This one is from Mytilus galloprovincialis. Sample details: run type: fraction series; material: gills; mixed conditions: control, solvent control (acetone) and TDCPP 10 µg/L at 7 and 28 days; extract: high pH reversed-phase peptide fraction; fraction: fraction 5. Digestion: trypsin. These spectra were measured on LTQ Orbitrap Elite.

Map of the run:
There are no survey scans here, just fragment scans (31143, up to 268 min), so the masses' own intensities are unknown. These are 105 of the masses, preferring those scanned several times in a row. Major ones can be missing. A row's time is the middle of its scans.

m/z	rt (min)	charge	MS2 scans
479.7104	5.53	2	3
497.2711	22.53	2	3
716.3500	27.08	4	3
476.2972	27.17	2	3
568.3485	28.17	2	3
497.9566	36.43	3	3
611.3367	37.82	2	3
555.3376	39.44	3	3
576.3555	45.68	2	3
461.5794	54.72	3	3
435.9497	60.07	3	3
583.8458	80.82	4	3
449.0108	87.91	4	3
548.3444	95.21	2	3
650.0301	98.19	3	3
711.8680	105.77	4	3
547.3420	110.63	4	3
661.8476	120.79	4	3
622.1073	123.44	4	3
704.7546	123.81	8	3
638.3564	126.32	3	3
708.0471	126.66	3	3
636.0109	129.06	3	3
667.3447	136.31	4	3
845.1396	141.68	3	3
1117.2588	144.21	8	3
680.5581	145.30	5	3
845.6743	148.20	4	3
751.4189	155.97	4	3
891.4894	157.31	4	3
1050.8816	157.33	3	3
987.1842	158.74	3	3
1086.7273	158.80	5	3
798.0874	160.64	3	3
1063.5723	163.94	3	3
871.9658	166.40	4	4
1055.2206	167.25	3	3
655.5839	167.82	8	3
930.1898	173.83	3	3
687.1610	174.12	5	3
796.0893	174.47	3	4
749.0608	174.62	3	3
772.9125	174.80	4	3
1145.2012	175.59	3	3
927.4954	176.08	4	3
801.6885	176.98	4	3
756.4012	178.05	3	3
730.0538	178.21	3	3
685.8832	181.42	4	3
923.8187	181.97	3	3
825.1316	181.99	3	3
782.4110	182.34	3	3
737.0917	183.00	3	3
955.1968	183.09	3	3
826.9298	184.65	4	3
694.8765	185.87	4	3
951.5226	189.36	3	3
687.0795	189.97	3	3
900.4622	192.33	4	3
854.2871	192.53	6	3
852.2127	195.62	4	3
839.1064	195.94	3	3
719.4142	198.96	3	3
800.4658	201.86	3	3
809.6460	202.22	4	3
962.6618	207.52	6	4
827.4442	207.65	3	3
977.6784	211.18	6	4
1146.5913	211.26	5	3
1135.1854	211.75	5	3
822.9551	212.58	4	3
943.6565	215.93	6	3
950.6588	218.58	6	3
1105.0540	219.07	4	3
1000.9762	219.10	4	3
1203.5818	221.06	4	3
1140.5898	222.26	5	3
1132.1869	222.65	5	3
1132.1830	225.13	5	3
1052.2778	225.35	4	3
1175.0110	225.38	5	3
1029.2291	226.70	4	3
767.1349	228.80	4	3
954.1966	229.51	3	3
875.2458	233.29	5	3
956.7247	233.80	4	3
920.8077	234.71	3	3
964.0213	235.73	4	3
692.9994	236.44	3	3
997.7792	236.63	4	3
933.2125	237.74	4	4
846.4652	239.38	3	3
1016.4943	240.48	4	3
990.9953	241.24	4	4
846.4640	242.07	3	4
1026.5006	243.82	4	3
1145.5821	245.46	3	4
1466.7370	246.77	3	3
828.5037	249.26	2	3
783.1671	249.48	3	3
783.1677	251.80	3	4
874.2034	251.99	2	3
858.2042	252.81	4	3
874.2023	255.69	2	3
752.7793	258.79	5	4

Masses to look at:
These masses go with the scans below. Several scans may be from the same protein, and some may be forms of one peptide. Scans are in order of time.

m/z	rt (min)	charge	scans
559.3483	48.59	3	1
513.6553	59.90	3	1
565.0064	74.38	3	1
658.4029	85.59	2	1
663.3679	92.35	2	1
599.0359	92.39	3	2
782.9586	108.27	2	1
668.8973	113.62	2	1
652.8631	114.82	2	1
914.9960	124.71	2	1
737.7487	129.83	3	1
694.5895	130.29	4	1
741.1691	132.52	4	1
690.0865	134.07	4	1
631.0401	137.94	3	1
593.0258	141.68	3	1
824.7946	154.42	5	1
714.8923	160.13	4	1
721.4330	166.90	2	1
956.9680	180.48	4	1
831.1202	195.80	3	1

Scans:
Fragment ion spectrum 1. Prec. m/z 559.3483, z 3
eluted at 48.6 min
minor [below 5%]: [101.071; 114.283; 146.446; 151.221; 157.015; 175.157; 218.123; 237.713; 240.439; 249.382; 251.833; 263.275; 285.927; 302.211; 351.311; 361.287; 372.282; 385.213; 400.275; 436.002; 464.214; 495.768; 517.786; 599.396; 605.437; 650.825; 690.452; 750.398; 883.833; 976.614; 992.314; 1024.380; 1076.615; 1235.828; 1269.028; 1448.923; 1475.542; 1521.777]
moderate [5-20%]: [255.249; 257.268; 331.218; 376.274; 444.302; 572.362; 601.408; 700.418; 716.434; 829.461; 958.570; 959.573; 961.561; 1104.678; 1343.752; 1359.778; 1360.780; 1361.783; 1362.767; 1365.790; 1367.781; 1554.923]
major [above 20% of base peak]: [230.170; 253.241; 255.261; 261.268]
Fragment ions: [(230.170, "intact tag"), (331.218, "b1"), (376.274, "y1"), (572.362, "b3"), (1104.678, "y5"), (444.302, "b2"), (700.418, "b4"), (829.461, "b5"), (976.614, "y4"), (101.071, "imm Q")]
Best hit: (tmt)-TIQQENK(tmt)K(tmt) [90%]
Protein: EML-like second beta-propeller domain-containing protein (MGAL_10B092170B, A0A8B6GWZ7)

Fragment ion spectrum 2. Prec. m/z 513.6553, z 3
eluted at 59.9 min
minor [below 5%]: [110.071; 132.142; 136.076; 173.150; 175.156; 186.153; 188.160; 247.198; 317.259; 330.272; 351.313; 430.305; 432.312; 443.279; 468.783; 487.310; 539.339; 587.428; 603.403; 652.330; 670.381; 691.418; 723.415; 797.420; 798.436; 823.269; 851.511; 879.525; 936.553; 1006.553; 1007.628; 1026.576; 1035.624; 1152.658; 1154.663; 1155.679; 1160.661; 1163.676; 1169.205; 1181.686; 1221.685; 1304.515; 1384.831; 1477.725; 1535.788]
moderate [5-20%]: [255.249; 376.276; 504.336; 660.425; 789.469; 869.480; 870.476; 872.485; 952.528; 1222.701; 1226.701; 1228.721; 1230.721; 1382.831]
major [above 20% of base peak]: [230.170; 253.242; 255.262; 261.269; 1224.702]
Fragment ions: [(230.170, "intact tag"), (952.528, "y6"), (660.425, "y4"), (504.336, "y2"), (376.276, "y1"), (789.469, "y5"), (936.553, "b4"), (879.525, "b3"), (136.076, "imm Y"), (587.428, "b1"), (1007.628, "a5"), (1163.676, "b6"), (603.403, "y3"), (487.310, "y2-NH3"), (468.783, "b4^2"), (1035.624, "b5")]
Best hit: (tmt)-K(tmt)YEGVQK(tmt) [90%]
Protein: EML-like second beta-propeller domain-containing protein (MGAL_10B092170B, A0A8B6GWZ7)

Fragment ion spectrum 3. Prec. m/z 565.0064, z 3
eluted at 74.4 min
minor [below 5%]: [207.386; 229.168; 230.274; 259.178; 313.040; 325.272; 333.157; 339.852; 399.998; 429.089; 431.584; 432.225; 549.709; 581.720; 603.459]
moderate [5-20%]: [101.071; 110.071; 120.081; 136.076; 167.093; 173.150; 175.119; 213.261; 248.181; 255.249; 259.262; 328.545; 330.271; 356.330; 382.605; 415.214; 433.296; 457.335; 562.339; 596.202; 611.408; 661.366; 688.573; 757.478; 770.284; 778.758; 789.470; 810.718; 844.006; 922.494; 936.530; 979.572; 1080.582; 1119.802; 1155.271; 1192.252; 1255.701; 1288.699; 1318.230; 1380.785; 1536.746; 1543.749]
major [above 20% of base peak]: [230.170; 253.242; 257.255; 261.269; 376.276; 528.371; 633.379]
Fragment ions: [(230.170, "intact tag"), (633.379, "y4"), (528.371, "b3"), (376.276, "y1"), (562.339, "y3"), (757.478, "b5"), (433.296, "y2"), (789.470, "y6"), (120.081, "imm F"), (611.408, "b4-H2O"), (936.530, "y7"), (101.071, "imm Q"), (330.271, "a1"), (457.335, "b2"), (229.168, "b2^2"), (333.157, "internal-QFG"), (432.225, "internal-QFGV")]
Best hit: K(tmt)VATQFGVAEGK(tmt) [80%] or (tmt)-KVATQFGVAEGK(tmt) [15%]
Protein: ATP synthase-coupling factor 6, mitochondrial (MGAL_10B092373A, A0A8B6GBE6)

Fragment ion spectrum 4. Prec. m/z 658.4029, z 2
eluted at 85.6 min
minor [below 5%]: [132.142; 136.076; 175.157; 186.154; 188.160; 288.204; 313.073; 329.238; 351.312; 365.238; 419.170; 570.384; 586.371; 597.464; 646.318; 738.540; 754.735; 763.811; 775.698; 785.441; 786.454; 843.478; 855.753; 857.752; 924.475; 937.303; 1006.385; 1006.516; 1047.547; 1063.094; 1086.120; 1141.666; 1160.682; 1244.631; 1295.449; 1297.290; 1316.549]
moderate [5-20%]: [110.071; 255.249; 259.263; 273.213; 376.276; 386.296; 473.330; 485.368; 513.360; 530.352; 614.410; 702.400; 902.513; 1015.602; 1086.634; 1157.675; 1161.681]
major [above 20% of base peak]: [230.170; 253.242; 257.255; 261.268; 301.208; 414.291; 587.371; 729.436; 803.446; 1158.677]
Fragment ions: [(230.170, "intact tag"), (587.371, "y4"), (729.436, "b5"), (414.291, "b2"), (301.208, "b1"), (803.446, "y6"), (513.360, "b3"), (902.513, "y7"), (702.400, "y5"), (273.213, "a1"), (530.352, "y3"), (1015.602, "y8"), (376.276, "y1"), (386.296, "a2"), (485.368, "a3"), (614.410, "b4"), (785.441, "y6-H2O"), (786.454, "b6")]
Best hit: (tmt)-ALVTDGPGK(tmt) [75%] or (tmt)-ALVTDGGPK(tmt) [25%]
Protein: Neuronal cell adhesion molecule (MGAL_10B030558, A0A8B6CI58), if the peptide is right

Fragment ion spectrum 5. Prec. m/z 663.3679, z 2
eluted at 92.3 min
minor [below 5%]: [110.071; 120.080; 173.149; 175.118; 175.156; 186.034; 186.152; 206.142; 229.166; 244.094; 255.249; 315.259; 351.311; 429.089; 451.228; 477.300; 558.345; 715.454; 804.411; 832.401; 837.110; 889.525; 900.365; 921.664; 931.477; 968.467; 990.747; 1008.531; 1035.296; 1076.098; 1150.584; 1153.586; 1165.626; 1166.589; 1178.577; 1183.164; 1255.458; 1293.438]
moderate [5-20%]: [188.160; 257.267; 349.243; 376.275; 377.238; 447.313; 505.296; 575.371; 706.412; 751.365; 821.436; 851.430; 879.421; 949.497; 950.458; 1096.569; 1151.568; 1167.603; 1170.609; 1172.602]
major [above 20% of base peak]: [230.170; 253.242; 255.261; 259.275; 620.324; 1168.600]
Fragment ions: [(230.170, "intact tag"), (620.324, "b3"), (879.421, "b5"), (376.275, "y1"), (706.412, "y4"), (751.365, "b4"), (447.313, "y2"), (851.430, "a5"), (377.238, "b1"), (349.243, "a1"), (821.436, "y5"), (575.371, "y3"), (949.497, "y6"), (950.458, "b6"), (505.296, "b2"), (477.300, "a2"), (120.080, "imm F"), (804.411, "y5-NH3"), (931.477, "y6-H2O"), (558.345, "y3-NH3")]
Best hit: (tmt)-FQDMQAK(tmt) [99%]
Protein: EML-like second beta-propeller domain-containing protein (MGAL_10B092170B, A0A8B6GWZ7)

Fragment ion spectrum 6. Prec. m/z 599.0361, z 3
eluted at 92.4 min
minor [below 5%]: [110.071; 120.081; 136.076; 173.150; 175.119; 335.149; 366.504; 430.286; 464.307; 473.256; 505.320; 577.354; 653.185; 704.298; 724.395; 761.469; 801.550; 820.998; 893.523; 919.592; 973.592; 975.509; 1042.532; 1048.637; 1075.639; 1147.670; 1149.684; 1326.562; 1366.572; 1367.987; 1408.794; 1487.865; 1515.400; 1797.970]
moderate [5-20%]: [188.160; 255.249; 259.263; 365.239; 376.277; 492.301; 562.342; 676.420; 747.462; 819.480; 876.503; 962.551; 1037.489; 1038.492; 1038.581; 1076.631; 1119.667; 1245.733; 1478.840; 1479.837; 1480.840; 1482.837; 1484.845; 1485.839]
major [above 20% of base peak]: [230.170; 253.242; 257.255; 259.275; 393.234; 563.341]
Fragment ions: [(230.170, "intact tag"), (563.341, "b3"), (393.234, "b1"), (376.277, "y1"), (562.342, "y3"), (492.301, "b2"), (747.462, "b5"), (1119.667, "y6"), (876.503, "b6"), (676.420, "b4"), (365.239, "a1"), (136.076, "imm Y"), (1048.637, "y5"), (919.592, "y4"), (464.307, "a2"), (505.320, "y2")]
Best hit: (tmt)-YVAIAEK(tmt)GEK(tmt) [99%]
Protein: EML-like second beta-propeller domain-containing protein (MGAL_10B092170B, A0A8B6GWZ7)

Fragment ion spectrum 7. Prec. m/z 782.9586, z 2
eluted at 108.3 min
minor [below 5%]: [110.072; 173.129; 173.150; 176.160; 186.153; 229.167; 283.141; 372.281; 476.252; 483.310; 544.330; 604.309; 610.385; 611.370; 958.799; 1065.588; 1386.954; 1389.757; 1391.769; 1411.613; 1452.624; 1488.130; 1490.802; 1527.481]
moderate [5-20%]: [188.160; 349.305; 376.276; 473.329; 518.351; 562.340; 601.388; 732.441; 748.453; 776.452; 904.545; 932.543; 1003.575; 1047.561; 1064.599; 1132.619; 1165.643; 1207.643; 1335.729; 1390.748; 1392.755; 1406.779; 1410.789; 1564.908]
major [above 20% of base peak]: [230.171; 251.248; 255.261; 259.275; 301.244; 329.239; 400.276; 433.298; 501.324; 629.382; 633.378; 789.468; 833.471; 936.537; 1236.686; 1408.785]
Fragment ions: [(230.171, "intact tag"), (833.471, "b6"), (301.244, "a1"), (936.537, "y7"), (329.239, "b1"), (633.378, "y4"), (400.276, "b2"), (789.468, "y6"), (433.298, "y2"), (1236.686, "y10"), (501.324, "b3"), (629.382, "b4"), (776.452, "b5"), (1165.643, "y9"), (932.543, "b7"), (562.340, "y3"), (1003.575, "b8"), (601.388, "a4"), (1132.619, "b9"), (376.276, "y1"), (748.453, "a5"), (904.545, "a7"), (1564.908, "p"), (1064.599, "y8"), (473.329, "a3"), (732.441, "y5"), (1047.561, "y8-NH3"), (611.370, "b4-H2O"), (483.310, "b3-H2O"), (544.330, "y3-H2O"), (372.281, "a2")]
Best hit: (tmt)-VATQFGVAEGK(tmt) [99%]
Protein: ATP synthase-coupling factor 6, mitochondrial (MGAL_10B092373A, A0A8B6GBE6)

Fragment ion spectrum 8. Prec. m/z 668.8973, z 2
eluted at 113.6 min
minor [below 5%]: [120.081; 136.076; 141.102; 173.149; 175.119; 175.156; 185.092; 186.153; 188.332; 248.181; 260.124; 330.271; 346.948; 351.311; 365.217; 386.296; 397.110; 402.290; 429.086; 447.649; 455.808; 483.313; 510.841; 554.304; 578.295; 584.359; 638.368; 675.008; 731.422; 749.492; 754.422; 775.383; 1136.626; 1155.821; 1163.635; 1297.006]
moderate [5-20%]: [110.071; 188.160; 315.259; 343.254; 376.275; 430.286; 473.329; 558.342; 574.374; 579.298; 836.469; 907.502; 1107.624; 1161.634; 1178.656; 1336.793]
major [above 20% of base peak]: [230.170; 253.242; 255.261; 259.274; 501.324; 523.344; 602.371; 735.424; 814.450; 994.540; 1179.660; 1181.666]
Fragment ions: [(230.170, "intact tag"), (735.424, "y4"), (523.344, "y2"), (501.324, "b3"), (602.371, "b4"), (994.540, "y7"), (814.450, "b6"), (430.286, "b2"), (315.259, "a1"), (343.254, "b1"), (376.275, "y1"), (1336.793, "p"), (836.469, "y5"), (473.329, "a3"), (574.374, "a4"), (907.502, "y6"), (402.290, "a2"), (483.313, "b3-H2O"), (638.368, "y3"), (120.081, "imm F"), (584.359, "b4-H2O"), (260.124, "internal-SAT")]
Best hit: (tmt)-LSATPDFK(tmt) [99%]
Protein: Creatine kinase (MGAL_10B074657, A0A8B6CKS3)

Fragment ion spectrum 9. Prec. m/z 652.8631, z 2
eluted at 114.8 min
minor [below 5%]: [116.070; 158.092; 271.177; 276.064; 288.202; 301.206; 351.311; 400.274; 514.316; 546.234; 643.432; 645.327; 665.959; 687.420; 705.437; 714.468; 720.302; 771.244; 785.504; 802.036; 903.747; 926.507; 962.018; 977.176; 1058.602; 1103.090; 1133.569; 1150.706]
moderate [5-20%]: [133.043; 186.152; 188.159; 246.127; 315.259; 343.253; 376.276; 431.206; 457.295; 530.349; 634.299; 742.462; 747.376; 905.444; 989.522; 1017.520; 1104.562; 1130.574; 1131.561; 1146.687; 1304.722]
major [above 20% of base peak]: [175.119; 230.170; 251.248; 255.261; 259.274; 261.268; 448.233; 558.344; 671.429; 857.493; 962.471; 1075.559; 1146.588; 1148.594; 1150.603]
Fragment ions: [(230.170, "intact tag"), (962.471, "y9"), (448.233, "y3"), (857.493, "b7"), (175.119, "y1"), (671.429, "b5"), (558.344, "b4"), (315.259, "a1"), (989.522, "a8"), (1017.520, "b8"), (742.462, "b6"), (1304.722, "p"), (343.253, "b1"), (133.043, "imm C(cam)"), (905.444, "y8"), (530.349, "a4"), (747.376, "y6"), (457.295, "b3"), (431.206, "y3-NH3"), (634.299, "y5"), (643.432, "a5"), (158.092, "y1-NH3"), (288.202, "y2"), (271.177, "y2-NH3"), (400.274, "b2"), (546.234, "y4-NH3"), (714.468, "a6")]
Best hit: (tmt)-LGGTLADC(cam)IR [99%]
Protein: Creatine kinase (MGAL_10B074657, A0A8B6CKS3)

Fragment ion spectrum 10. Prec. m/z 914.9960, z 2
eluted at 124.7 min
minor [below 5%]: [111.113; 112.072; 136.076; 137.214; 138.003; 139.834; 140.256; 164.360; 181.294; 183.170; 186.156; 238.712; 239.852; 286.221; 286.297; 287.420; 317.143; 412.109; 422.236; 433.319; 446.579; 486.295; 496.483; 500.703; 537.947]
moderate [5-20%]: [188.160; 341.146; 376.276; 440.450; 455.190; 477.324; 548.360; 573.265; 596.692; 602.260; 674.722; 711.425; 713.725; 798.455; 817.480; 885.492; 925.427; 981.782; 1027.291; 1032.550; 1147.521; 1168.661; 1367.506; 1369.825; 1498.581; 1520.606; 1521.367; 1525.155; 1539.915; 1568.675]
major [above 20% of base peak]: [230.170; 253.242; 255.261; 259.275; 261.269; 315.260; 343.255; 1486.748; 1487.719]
Fragment ions: [(230.170, "intact tag"), (1486.748, "y11"), (315.260, "a1"), (343.255, "b1"), (885.492, "y6"), (798.455, "y5"), (548.360, "y3"), (341.146, "internal-PQD"), (376.276, "y1"), (477.324, "y2"), (711.425, "y4"), (1032.550, "y7"), (602.260, "internal-PQDNF"), (455.190, "internal-PQDN"), (136.076, "imm Y")]
Best hit: (tmt)-IPQDNFSSYATK(tmt) [99%]
Protein: EML-like second beta-propeller domain-containing protein (MGAL_10B092170B, A0A8B6GWZ7)

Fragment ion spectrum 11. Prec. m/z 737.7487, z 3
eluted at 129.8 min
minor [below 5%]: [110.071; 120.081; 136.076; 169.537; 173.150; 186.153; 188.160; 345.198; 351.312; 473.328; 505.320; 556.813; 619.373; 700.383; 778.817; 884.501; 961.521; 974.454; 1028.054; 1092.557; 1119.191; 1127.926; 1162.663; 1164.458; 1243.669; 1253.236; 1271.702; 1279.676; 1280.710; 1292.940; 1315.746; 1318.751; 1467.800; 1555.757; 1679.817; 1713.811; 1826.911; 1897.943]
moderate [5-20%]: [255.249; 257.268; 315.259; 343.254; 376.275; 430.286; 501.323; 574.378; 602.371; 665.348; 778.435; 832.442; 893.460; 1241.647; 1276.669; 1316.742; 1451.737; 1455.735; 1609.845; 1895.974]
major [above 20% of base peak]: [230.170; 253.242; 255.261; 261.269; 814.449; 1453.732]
Against scan 8, this peptide measures about 874.44 Da heavier. The peaks in common include that scan's b1, b2, b3, b4, b6 and y1.
Fragment ions: [(230.170, "intact tag"), (814.449, "b6"), (602.371, "b4"), (778.435, "y4"), (665.348, "y3"), (376.275, "y1"), (315.259, "a1"), (343.254, "b1"), (893.460, "y5"), (501.323, "b3"), (430.286, "b2"), (832.442, "internal-PDFK(tmt)D"), (574.378, "a4"), (473.328, "a3"), (120.081, "imm F"), (505.320, "y2"), (961.521, "b7")]
Best hit: (tmt)-LSATPDFK(tmt)DIC(cam)EK(tmt) [99%]
Protein: Creatine kinase (MGAL_10B074657, A0A8B6CKS3)

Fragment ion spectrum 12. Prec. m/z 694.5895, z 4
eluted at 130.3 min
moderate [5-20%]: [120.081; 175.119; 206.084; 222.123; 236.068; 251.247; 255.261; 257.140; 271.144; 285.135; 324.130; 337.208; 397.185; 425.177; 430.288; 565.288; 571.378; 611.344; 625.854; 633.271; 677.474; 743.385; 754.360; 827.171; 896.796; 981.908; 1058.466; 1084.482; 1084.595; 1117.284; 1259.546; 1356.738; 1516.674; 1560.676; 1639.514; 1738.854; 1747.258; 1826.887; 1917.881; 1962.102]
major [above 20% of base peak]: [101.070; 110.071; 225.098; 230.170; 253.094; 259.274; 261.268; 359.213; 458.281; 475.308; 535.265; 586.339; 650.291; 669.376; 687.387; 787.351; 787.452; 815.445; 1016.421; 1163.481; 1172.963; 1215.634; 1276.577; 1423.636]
Fragment ions: [(586.339, "b3"), (1163.481, "y9"), (110.071, "imm H"), (650.291, "y5"), (687.387, "b4"), (458.281, "b2"), (787.351, "y6"), (1423.636, "y11"), (535.265, "y4"), (1276.577, "y10"), (1016.421, "y8"), (815.445, "b5"), (359.213, "b1"), (669.376, "b4-H2O"), (101.070, "imm Q"), (225.098, "internal-DH-CO"), (253.094, "internal-DH"), (787.452, "a5"), (1215.634, "b9"), (230.170, "intact tag"), (285.135, "internal-HF"), (1259.546, "y10-NH3"), (430.288, "a2"), (324.130, "internal-ADH"), (120.081, "imm F"), (175.119, "y1"), (633.271, "y5-NH3"), (425.177, "internal-TADH"), (257.140, "internal-HF-CO")]
Best hit: (tmt)-EVQTQLTADHFLFNDHDSC(cam)LR [99%]
Protein: Creatine kinase (MGAL_10B074657, A0A8B6CKS3)

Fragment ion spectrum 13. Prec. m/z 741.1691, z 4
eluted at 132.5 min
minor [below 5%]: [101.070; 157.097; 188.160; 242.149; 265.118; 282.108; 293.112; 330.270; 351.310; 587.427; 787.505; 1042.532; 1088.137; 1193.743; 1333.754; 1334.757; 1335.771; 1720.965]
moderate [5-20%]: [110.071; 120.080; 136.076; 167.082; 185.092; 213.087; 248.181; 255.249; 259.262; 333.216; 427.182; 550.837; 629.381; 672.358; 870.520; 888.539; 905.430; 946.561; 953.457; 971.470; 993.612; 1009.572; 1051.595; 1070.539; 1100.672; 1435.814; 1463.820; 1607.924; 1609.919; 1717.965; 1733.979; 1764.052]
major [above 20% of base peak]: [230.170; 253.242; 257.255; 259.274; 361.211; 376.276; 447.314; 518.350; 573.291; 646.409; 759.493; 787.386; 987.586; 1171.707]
Fragment ions: [(787.386, "b5"), (230.170, "intact tag"), (573.291, "b3"), (987.586, "y11-NH3^2"), (376.276, "y1"), (361.211, "b1"), (333.216, "a1"), (971.470, "b7"), (672.358, "b4"), (427.182, "internal-PDVD"), (953.457, "b7-H2O"), (1764.052, "y9"), (1070.539, "b8"), (946.561, "y10^2"), (993.612, "y4"), (101.070, "imm Q"), (1088.137, "y13^2")]
Best hit: (tmt)-MPDVDPSVQANLDK(tmt)EMK(tmt)K(tmt) [99%]
Protein: ATP synthase-coupling factor 6, mitochondrial (MGAL_10B092373A, A0A8B6GBE6)

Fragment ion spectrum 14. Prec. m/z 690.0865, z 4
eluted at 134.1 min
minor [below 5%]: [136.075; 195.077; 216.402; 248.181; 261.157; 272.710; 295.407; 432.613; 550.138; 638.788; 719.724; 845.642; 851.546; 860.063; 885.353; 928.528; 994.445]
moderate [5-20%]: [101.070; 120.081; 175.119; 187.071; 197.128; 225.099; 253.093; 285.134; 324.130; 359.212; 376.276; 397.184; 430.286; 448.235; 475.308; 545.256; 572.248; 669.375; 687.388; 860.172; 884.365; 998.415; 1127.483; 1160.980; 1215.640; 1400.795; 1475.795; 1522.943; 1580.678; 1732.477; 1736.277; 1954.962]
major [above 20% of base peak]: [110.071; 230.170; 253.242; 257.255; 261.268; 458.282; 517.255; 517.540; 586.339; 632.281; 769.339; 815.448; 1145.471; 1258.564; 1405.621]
Against scan 12, this peptide measures about 18.01 Da lighter. Recurring here: that scan's b1, b2, b3, b4, b5, b9 and y1. Moved by the same mass: that scan's y4 to 517.255, y5 to 632.281, y6 to 769.339, y8 to 998.415, y9 to 1145.471.
Fragment ions: [(517.255, "y4"), (110.071, "imm H"), (586.339, "b3"), (458.282, "b2"), (769.339, "y6"), (230.170, "intact tag"), (1145.471, "y9"), (1405.621, "y11"), (1258.564, "y10"), (632.281, "y5"), (815.448, "b5"), (359.212, "b1"), (998.415, "y8"), (687.388, "b4"), (253.093, "internal-DH"), (120.081, "imm F"), (669.375, "b4-H2O"), (175.119, "y1"), (1215.640, "b9"), (430.286, "a2"), (101.070, "imm Q"), (324.130, "internal-ADH"), (225.099, "internal-DH-CO"), (884.365, "y7"), (448.235, "y3"), (187.071, "internal-AD"), (285.134, "internal-HF"), (928.528, "b6")]
Best hit: (tmt)-EVQTQLTADHFLFNDHDS(-h2o)C(cam)LR [90%]
Protein: Creatine kinase (MGAL_10B074657, A0A8B6CKS3)

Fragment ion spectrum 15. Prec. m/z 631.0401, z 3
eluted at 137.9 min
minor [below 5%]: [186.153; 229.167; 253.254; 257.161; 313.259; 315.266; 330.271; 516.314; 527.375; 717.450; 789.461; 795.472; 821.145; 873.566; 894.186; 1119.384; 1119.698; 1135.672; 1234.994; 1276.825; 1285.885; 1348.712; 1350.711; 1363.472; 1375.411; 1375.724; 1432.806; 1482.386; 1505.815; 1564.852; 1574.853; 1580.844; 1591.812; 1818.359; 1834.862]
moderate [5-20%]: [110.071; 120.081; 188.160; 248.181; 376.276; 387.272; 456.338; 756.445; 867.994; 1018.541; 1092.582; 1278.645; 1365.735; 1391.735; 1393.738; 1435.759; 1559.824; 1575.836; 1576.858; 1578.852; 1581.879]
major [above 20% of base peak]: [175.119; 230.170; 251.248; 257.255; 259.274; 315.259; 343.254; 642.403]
Fragment ions: [(230.170, "intact tag"), (175.119, "y1"), (343.254, "b1"), (315.259, "a1"), (642.403, "b4"), (456.338, "b2"), (1018.541, "b7"), (120.081, "imm F"), (756.445, "b5"), (387.272, "y3"), (257.161, "y2-NH3"), (516.314, "y4"), (873.566, "y5"), (527.375, "b3"), (1135.672, "y7")]
Best hit: (tmt)-ILADNFDK(tmt)ELVR [99%]
Protein: Uncharacterized protein (MGAL_10B058394, A0A8B6H1T0)

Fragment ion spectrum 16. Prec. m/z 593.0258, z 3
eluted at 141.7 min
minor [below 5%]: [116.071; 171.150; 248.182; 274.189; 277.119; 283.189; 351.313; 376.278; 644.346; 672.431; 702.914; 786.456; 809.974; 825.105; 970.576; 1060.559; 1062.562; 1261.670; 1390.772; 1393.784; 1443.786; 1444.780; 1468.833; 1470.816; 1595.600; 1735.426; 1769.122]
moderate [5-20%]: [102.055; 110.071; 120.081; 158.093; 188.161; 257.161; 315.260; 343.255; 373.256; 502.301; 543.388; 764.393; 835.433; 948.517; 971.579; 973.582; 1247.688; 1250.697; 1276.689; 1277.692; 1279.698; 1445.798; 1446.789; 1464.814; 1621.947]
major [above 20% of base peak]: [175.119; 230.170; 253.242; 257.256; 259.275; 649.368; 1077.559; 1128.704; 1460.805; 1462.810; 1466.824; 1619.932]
Fragment ions: [(649.368, "y5"), (230.170, "intact tag"), (175.119, "y1"), (1077.559, "y9"), (1128.704, "b6"), (948.517, "y8"), (835.433, "y7"), (373.256, "y3"), (120.081, "imm F"), (764.393, "y6"), (315.260, "a1"), (343.255, "b1"), (502.301, "y4"), (257.161, "y2-NH3"), (102.055, "imm E"), (158.093, "y1-NH3"), (274.189, "y2"), (702.914, "b8^2")]
Best hit: (tmt)-IK(tmt)ELADFEVVR [99%]
Protein: EML-like second beta-propeller domain-containing protein (MGAL_10B092170B, A0A8B6GWZ7)

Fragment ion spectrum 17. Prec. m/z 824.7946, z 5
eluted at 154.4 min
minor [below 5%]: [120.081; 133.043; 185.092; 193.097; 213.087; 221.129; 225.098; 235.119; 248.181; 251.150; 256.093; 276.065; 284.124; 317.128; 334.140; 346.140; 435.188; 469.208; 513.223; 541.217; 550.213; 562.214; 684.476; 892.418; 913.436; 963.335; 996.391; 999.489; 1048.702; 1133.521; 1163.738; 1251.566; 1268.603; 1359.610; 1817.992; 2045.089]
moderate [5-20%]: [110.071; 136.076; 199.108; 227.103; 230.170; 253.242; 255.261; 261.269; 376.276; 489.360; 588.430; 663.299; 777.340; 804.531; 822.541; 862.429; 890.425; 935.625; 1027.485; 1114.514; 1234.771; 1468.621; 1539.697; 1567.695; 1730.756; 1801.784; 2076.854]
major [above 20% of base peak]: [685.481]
Fragment ions: [(685.481, "y4"), (822.541, "y5"), (110.071, "imm H"), (136.076, "imm Y"), (1027.485, "b7"), (890.425, "b6"), (2076.854, "b16"), (376.276, "y1"), (1567.695, "b12"), (489.360, "y2"), (1539.697, "a12"), (777.340, "b5"), (1114.514, "b8"), (1468.621, "b11"), (230.170, "intact tag"), (935.625, "y6"), (588.430, "y3"), (663.299, "b4"), (1234.771, "y9"), (227.103, "internal-PE"), (862.429, "a6"), (1730.756, "b13"), (199.108, "internal-PE-CO"), (1801.784, "b14"), (1163.738, "y8"), (284.124, "internal-PEG"), (999.489, "a7"), (562.214, "internal-PEGYD"), (133.043, "imm C(cam)"), (276.065, "internal-C(cam)D"), (435.188, "internal-DTFA"), (1817.992, "y14"), (120.081, "imm F"), (1251.566, "b9"), (1048.702, "y7"), (185.092, "internal-DP-CO"), (235.119, "internal-HP"), (334.140, "internal-FAD"), (225.098, "internal-HS"), (251.150, "internal-LH"), (213.087, "internal-DP"), (317.128, "internal-C(cam)GV")]
Best hit: (tmt)-SGC(cam)ENLHSHC(cam)GVYAC(cam)DPEGYDTFADLLHPVIK(tmt) [99%]
Protein: Creatine kinase (MGAL_10B074657, A0A8B6CKS3)

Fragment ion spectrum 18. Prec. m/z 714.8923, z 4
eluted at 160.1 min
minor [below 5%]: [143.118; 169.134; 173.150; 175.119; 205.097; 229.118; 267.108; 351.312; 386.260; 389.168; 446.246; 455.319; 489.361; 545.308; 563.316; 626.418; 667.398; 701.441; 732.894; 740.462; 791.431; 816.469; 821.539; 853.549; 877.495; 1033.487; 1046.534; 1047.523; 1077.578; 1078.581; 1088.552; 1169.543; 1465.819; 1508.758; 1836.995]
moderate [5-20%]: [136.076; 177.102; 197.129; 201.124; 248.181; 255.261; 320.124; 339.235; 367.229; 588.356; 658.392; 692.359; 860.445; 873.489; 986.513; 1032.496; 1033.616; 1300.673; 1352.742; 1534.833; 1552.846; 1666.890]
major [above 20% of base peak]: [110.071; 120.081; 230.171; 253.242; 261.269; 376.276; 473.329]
Fragment ions: [(473.329, "y2"), (230.171, "intact tag"), (110.071, "imm H"), (120.081, "imm F"), (376.276, "y1"), (1352.742, "b8"), (1666.890, "b11"), (367.229, "b1"), (588.356, "y3"), (1552.846, "b10"), (873.489, "y6"), (1033.616, "b5"), (1534.833, "b10-H2O"), (201.124, "internal-LS"), (320.124, "internal-DFG"), (339.235, "a1"), (177.102, "internal-FG-CO"), (701.441, "y4"), (667.398, "internal-PK(tmt)PD"), (205.097, "internal-FG"), (1836.995, "b13"), (821.539, "b3"), (455.319, "y2-H2O"), (1465.819, "b9"), (1078.581, "y8 iso1"), (816.469, "y5"), (1077.578, "y8"), (229.118, "internal-DL")]
Best hit: (tmt)-HPK(tmt)PDFGDLSNLGFGDLDPK(tmt) [99%]
Protein: Creatine kinase (MGAL_10B074657, A0A8B6CKS3)

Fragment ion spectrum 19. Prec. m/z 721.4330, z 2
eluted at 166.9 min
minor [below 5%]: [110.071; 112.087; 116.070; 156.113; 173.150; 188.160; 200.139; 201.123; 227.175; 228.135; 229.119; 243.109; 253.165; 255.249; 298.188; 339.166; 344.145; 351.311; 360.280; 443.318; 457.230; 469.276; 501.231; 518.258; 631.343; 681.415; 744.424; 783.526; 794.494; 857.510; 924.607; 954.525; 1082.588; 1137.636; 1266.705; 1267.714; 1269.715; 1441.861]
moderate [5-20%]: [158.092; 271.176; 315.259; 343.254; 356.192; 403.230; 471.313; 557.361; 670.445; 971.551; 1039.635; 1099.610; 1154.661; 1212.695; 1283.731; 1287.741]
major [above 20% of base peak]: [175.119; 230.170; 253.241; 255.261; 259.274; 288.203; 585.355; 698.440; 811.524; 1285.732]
Fragment ions: [(288.203, "y2"), (230.170, "intact tag"), (585.355, "b3"), (698.440, "b4"), (175.119, "y1"), (811.524, "b5"), (1154.661, "b8"), (343.254, "b1"), (403.230, "y3"), (315.259, "a1"), (471.313, "b2"), (670.445, "a4"), (1099.610, "y9"), (271.176, "y2-NH3"), (1039.635, "b7"), (971.551, "y8"), (356.192, "internal-QNL"), (557.361, "a3"), (158.092, "y1-NH3"), (1441.861, "p"), (924.607, "b6"), (744.424, "y6"), (201.123, "internal-ID-CO"), (243.109, "internal-QN"), (1082.588, "y9-NH3"), (857.510, "y7"), (344.145, "internal-IDD"), (443.318, "a2"), (1137.636, "b8-NH3"), (783.526, "a5"), (518.258, "y4"), (469.276, "internal-QNLL"), (631.343, "y5"), (457.230, "internal-LIDD"), (228.135, "internal-NL"), (227.175, "internal-LL"), (954.525, "y8-NH3"), (501.231, "y4-NH3"), (200.139, "internal-NL-CO"), (112.087, "imm R-NH3"), (681.415, "b4-NH3"), (229.119, "internal-ID"), (794.494, "b5-NH3")]
Best hit: (tmt)-LQNLLIDDIR [99%]
Protein: EML-like second beta-propeller domain-containing protein (MGAL_10B092170B, A0A8B6GWZ7)

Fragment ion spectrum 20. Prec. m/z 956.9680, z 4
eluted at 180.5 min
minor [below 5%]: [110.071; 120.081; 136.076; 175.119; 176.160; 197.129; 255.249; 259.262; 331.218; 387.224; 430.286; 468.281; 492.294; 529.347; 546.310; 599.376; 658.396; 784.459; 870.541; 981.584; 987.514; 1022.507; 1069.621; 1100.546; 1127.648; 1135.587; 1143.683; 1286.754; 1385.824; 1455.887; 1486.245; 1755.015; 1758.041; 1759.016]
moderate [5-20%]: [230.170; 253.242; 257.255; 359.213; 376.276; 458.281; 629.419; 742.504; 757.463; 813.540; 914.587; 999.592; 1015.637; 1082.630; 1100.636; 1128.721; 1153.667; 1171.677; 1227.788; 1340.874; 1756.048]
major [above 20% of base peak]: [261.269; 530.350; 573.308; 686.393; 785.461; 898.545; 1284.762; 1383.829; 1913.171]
Fragment ions: [(230.170, "intact tag"), (331.218, "b1"), (546.310, "b3"), (120.081, "imm F"), (136.076, "imm Y"), (1135.587, "y10"), (492.294, "y4"), (175.119, "y1"), (1022.507, "y9"), (1100.546, "b8")]
Best hit: (tmt)-TTNPQTNNPVYQASFNPQDNTQLC(cam)VVGN(deam)GIFR [55%]
Protein: EML-like second beta-propeller domain-containing protein (MGAL_10B092170B, A0A8B6GWZ7), if the peptide is right

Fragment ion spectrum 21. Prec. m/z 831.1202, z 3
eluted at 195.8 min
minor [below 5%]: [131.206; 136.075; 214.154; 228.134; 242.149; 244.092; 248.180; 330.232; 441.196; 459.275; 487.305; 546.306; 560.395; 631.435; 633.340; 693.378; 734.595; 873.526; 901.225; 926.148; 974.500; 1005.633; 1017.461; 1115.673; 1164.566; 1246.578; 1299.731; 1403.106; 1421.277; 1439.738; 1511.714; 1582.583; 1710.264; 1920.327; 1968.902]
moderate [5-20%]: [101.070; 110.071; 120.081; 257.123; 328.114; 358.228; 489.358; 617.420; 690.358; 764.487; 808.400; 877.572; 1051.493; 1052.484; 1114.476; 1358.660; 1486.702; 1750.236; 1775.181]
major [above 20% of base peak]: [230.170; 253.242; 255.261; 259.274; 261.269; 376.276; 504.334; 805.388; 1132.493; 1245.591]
Fragment ions: [(805.388, "b6"), (1132.493, "b9"), (230.170, "intact tag"), (376.276, "y1"), (504.334, "y2"), (1245.591, "b10"), (764.487, "y4"), (328.114, "internal-DPN(deam)"), (877.572, "y5"), (617.420, "y3"), (1358.660, "b11"), (120.081, "imm F"), (101.070, "imm Q"), (690.358, "b5"), (1486.702, "b12"), (358.228, "b1"), (1114.476, "b9-H2O"), (257.123, "internal-QQ"), (459.275, "b2"), (487.305, "y2-NH3"), (1017.461, "b8"), (214.154, "internal-IQ-CO"), (546.306, "b3"), (330.232, "a1"), (633.340, "b4"), (242.149, "internal-IQ"), (441.196, "internal-PN(deam)DL"), (1005.633, "y6")]
Best hit: (tmt)-QTSSGDPN(deam)DLIQQLFIQK(tmt) [98%]
Protein: ATP synthase-coupling factor 6, mitochondrial (MGAL_10B092373A, A0A8B6GBE6)

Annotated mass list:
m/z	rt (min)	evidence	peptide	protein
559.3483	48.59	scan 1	(tmt)-TIQQENK(tmt)K(tmt)	EML-like second beta-propeller domain-containing protein (A0A8B6GWZ7)
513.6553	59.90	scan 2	(tmt)-K(tmt)YEGVQK(tmt)	EML-like second beta-propeller domain-containing protein (A0A8B6GWZ7)
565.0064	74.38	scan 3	K(tmt)VATQFGVAEGK(tmt) (site uncertain)	ATP synthase-coupling factor 6, mitochondrial (A0A8B6GBE6)
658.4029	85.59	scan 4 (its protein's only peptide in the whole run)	(tmt)-ALVTDGPGK(tmt) (uncertain)	Neuronal cell adhesion molecule (A0A8B6CI58), if the peptide is right (rests on one peptide)
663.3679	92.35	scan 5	(tmt)-FQDMQAK(tmt)	EML-like second beta-propeller domain-containing protein (A0A8B6GWZ7)
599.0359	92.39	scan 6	(tmt)-YVAIAEK(tmt)GEK(tmt)	EML-like second beta-propeller domain-containing protein (A0A8B6GWZ7)
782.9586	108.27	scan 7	(tmt)-VATQFGVAEGK(tmt)	ATP synthase-coupling factor 6, mitochondrial (A0A8B6GBE6)
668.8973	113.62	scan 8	(tmt)-LSATPDFK(tmt)	Creatine kinase (A0A8B6CKS3)
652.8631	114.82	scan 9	(tmt)-LGGTLADC(cam)IR	Creatine kinase (A0A8B6CKS3)
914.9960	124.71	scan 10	(tmt)-IPQDNFSSYATK(tmt)	EML-like second beta-propeller domain-containing protein (A0A8B6GWZ7)
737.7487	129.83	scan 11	(tmt)-LSATPDFK(tmt)DIC(cam)EK(tmt)	Creatine kinase (A0A8B6CKS3)
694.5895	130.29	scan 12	(tmt)-EVQTQLTADHFLFNDHDSC(cam)LR	Creatine kinase (A0A8B6CKS3)
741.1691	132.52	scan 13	(tmt)-MPDVDPSVQANLDK(tmt)EMK(tmt)K(tmt)	ATP synthase-coupling factor 6, mitochondrial (A0A8B6GBE6)
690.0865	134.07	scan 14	(tmt)-EVQTQLTADHFLFNDHDS(-h2o)C(cam)LR	Creatine kinase (A0A8B6CKS3)
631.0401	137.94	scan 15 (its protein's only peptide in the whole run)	(tmt)-ILADNFDK(tmt)ELVR	Uncharacterized protein (A0A8B6H1T0) (rests on one peptide)
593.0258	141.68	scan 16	(tmt)-IK(tmt)ELADFEVVR	EML-like second beta-propeller domain-containing protein (A0A8B6GWZ7)
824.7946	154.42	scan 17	(tmt)-SGC(cam)ENLHSHC(cam)GVYAC(cam)DPEGYDTFADLLHPVIK(tmt)	Creatine kinase (A0A8B6CKS3)
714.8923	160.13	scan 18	(tmt)-HPK(tmt)PDFGDLSNLGFGDLDPK(tmt)	Creatine kinase (A0A8B6CKS3)
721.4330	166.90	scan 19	(tmt)-LQNLLIDDIR	EML-like second beta-propeller domain-containing protein (A0A8B6GWZ7)
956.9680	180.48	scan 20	(tmt)-TTNPQTNNPVYQASFNPQDNTQLC(cam)VVGN(deam)GIFR (uncertain)	EML-like second beta-propeller domain-containing protein (A0A8B6GWZ7), if the peptide is right
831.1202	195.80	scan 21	(tmt)-QTSSGDPN(deam)DLIQQLFIQK(tmt)	ATP synthase-coupling factor 6, mitochondrial (A0A8B6GBE6)

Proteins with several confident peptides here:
- Scans 1, 2, 5, 6, 10, 16 and 19: 7 peptides of EML-like second beta-propeller domain-containing protein (MGAL_10B092170B, A0A8B6GWZ7). These scans cover residues 129-138, 353-364, 486-495, 609-619, 831-837, 938-944 and 955-962 of its 1274 residues. Scan 20 may belong here too.
- Scans 3, 7, 13 and 21: 4 peptides of ATP synthase-coupling factor 6, mitochondrial (MGAL_10B092373A, A0A8B6GBE6). These scans cover residues 32-49 and 64-92 of its 105 residues.
- Scans 8, 9, 11, 12, 14, 17 and 18: 6 peptides of Creatine kinase (MGAL_10B074657, A0A8B6CKS3). These scans cover residues 39-80, 90-109, 169-189 and 516-528 of its 593 residues.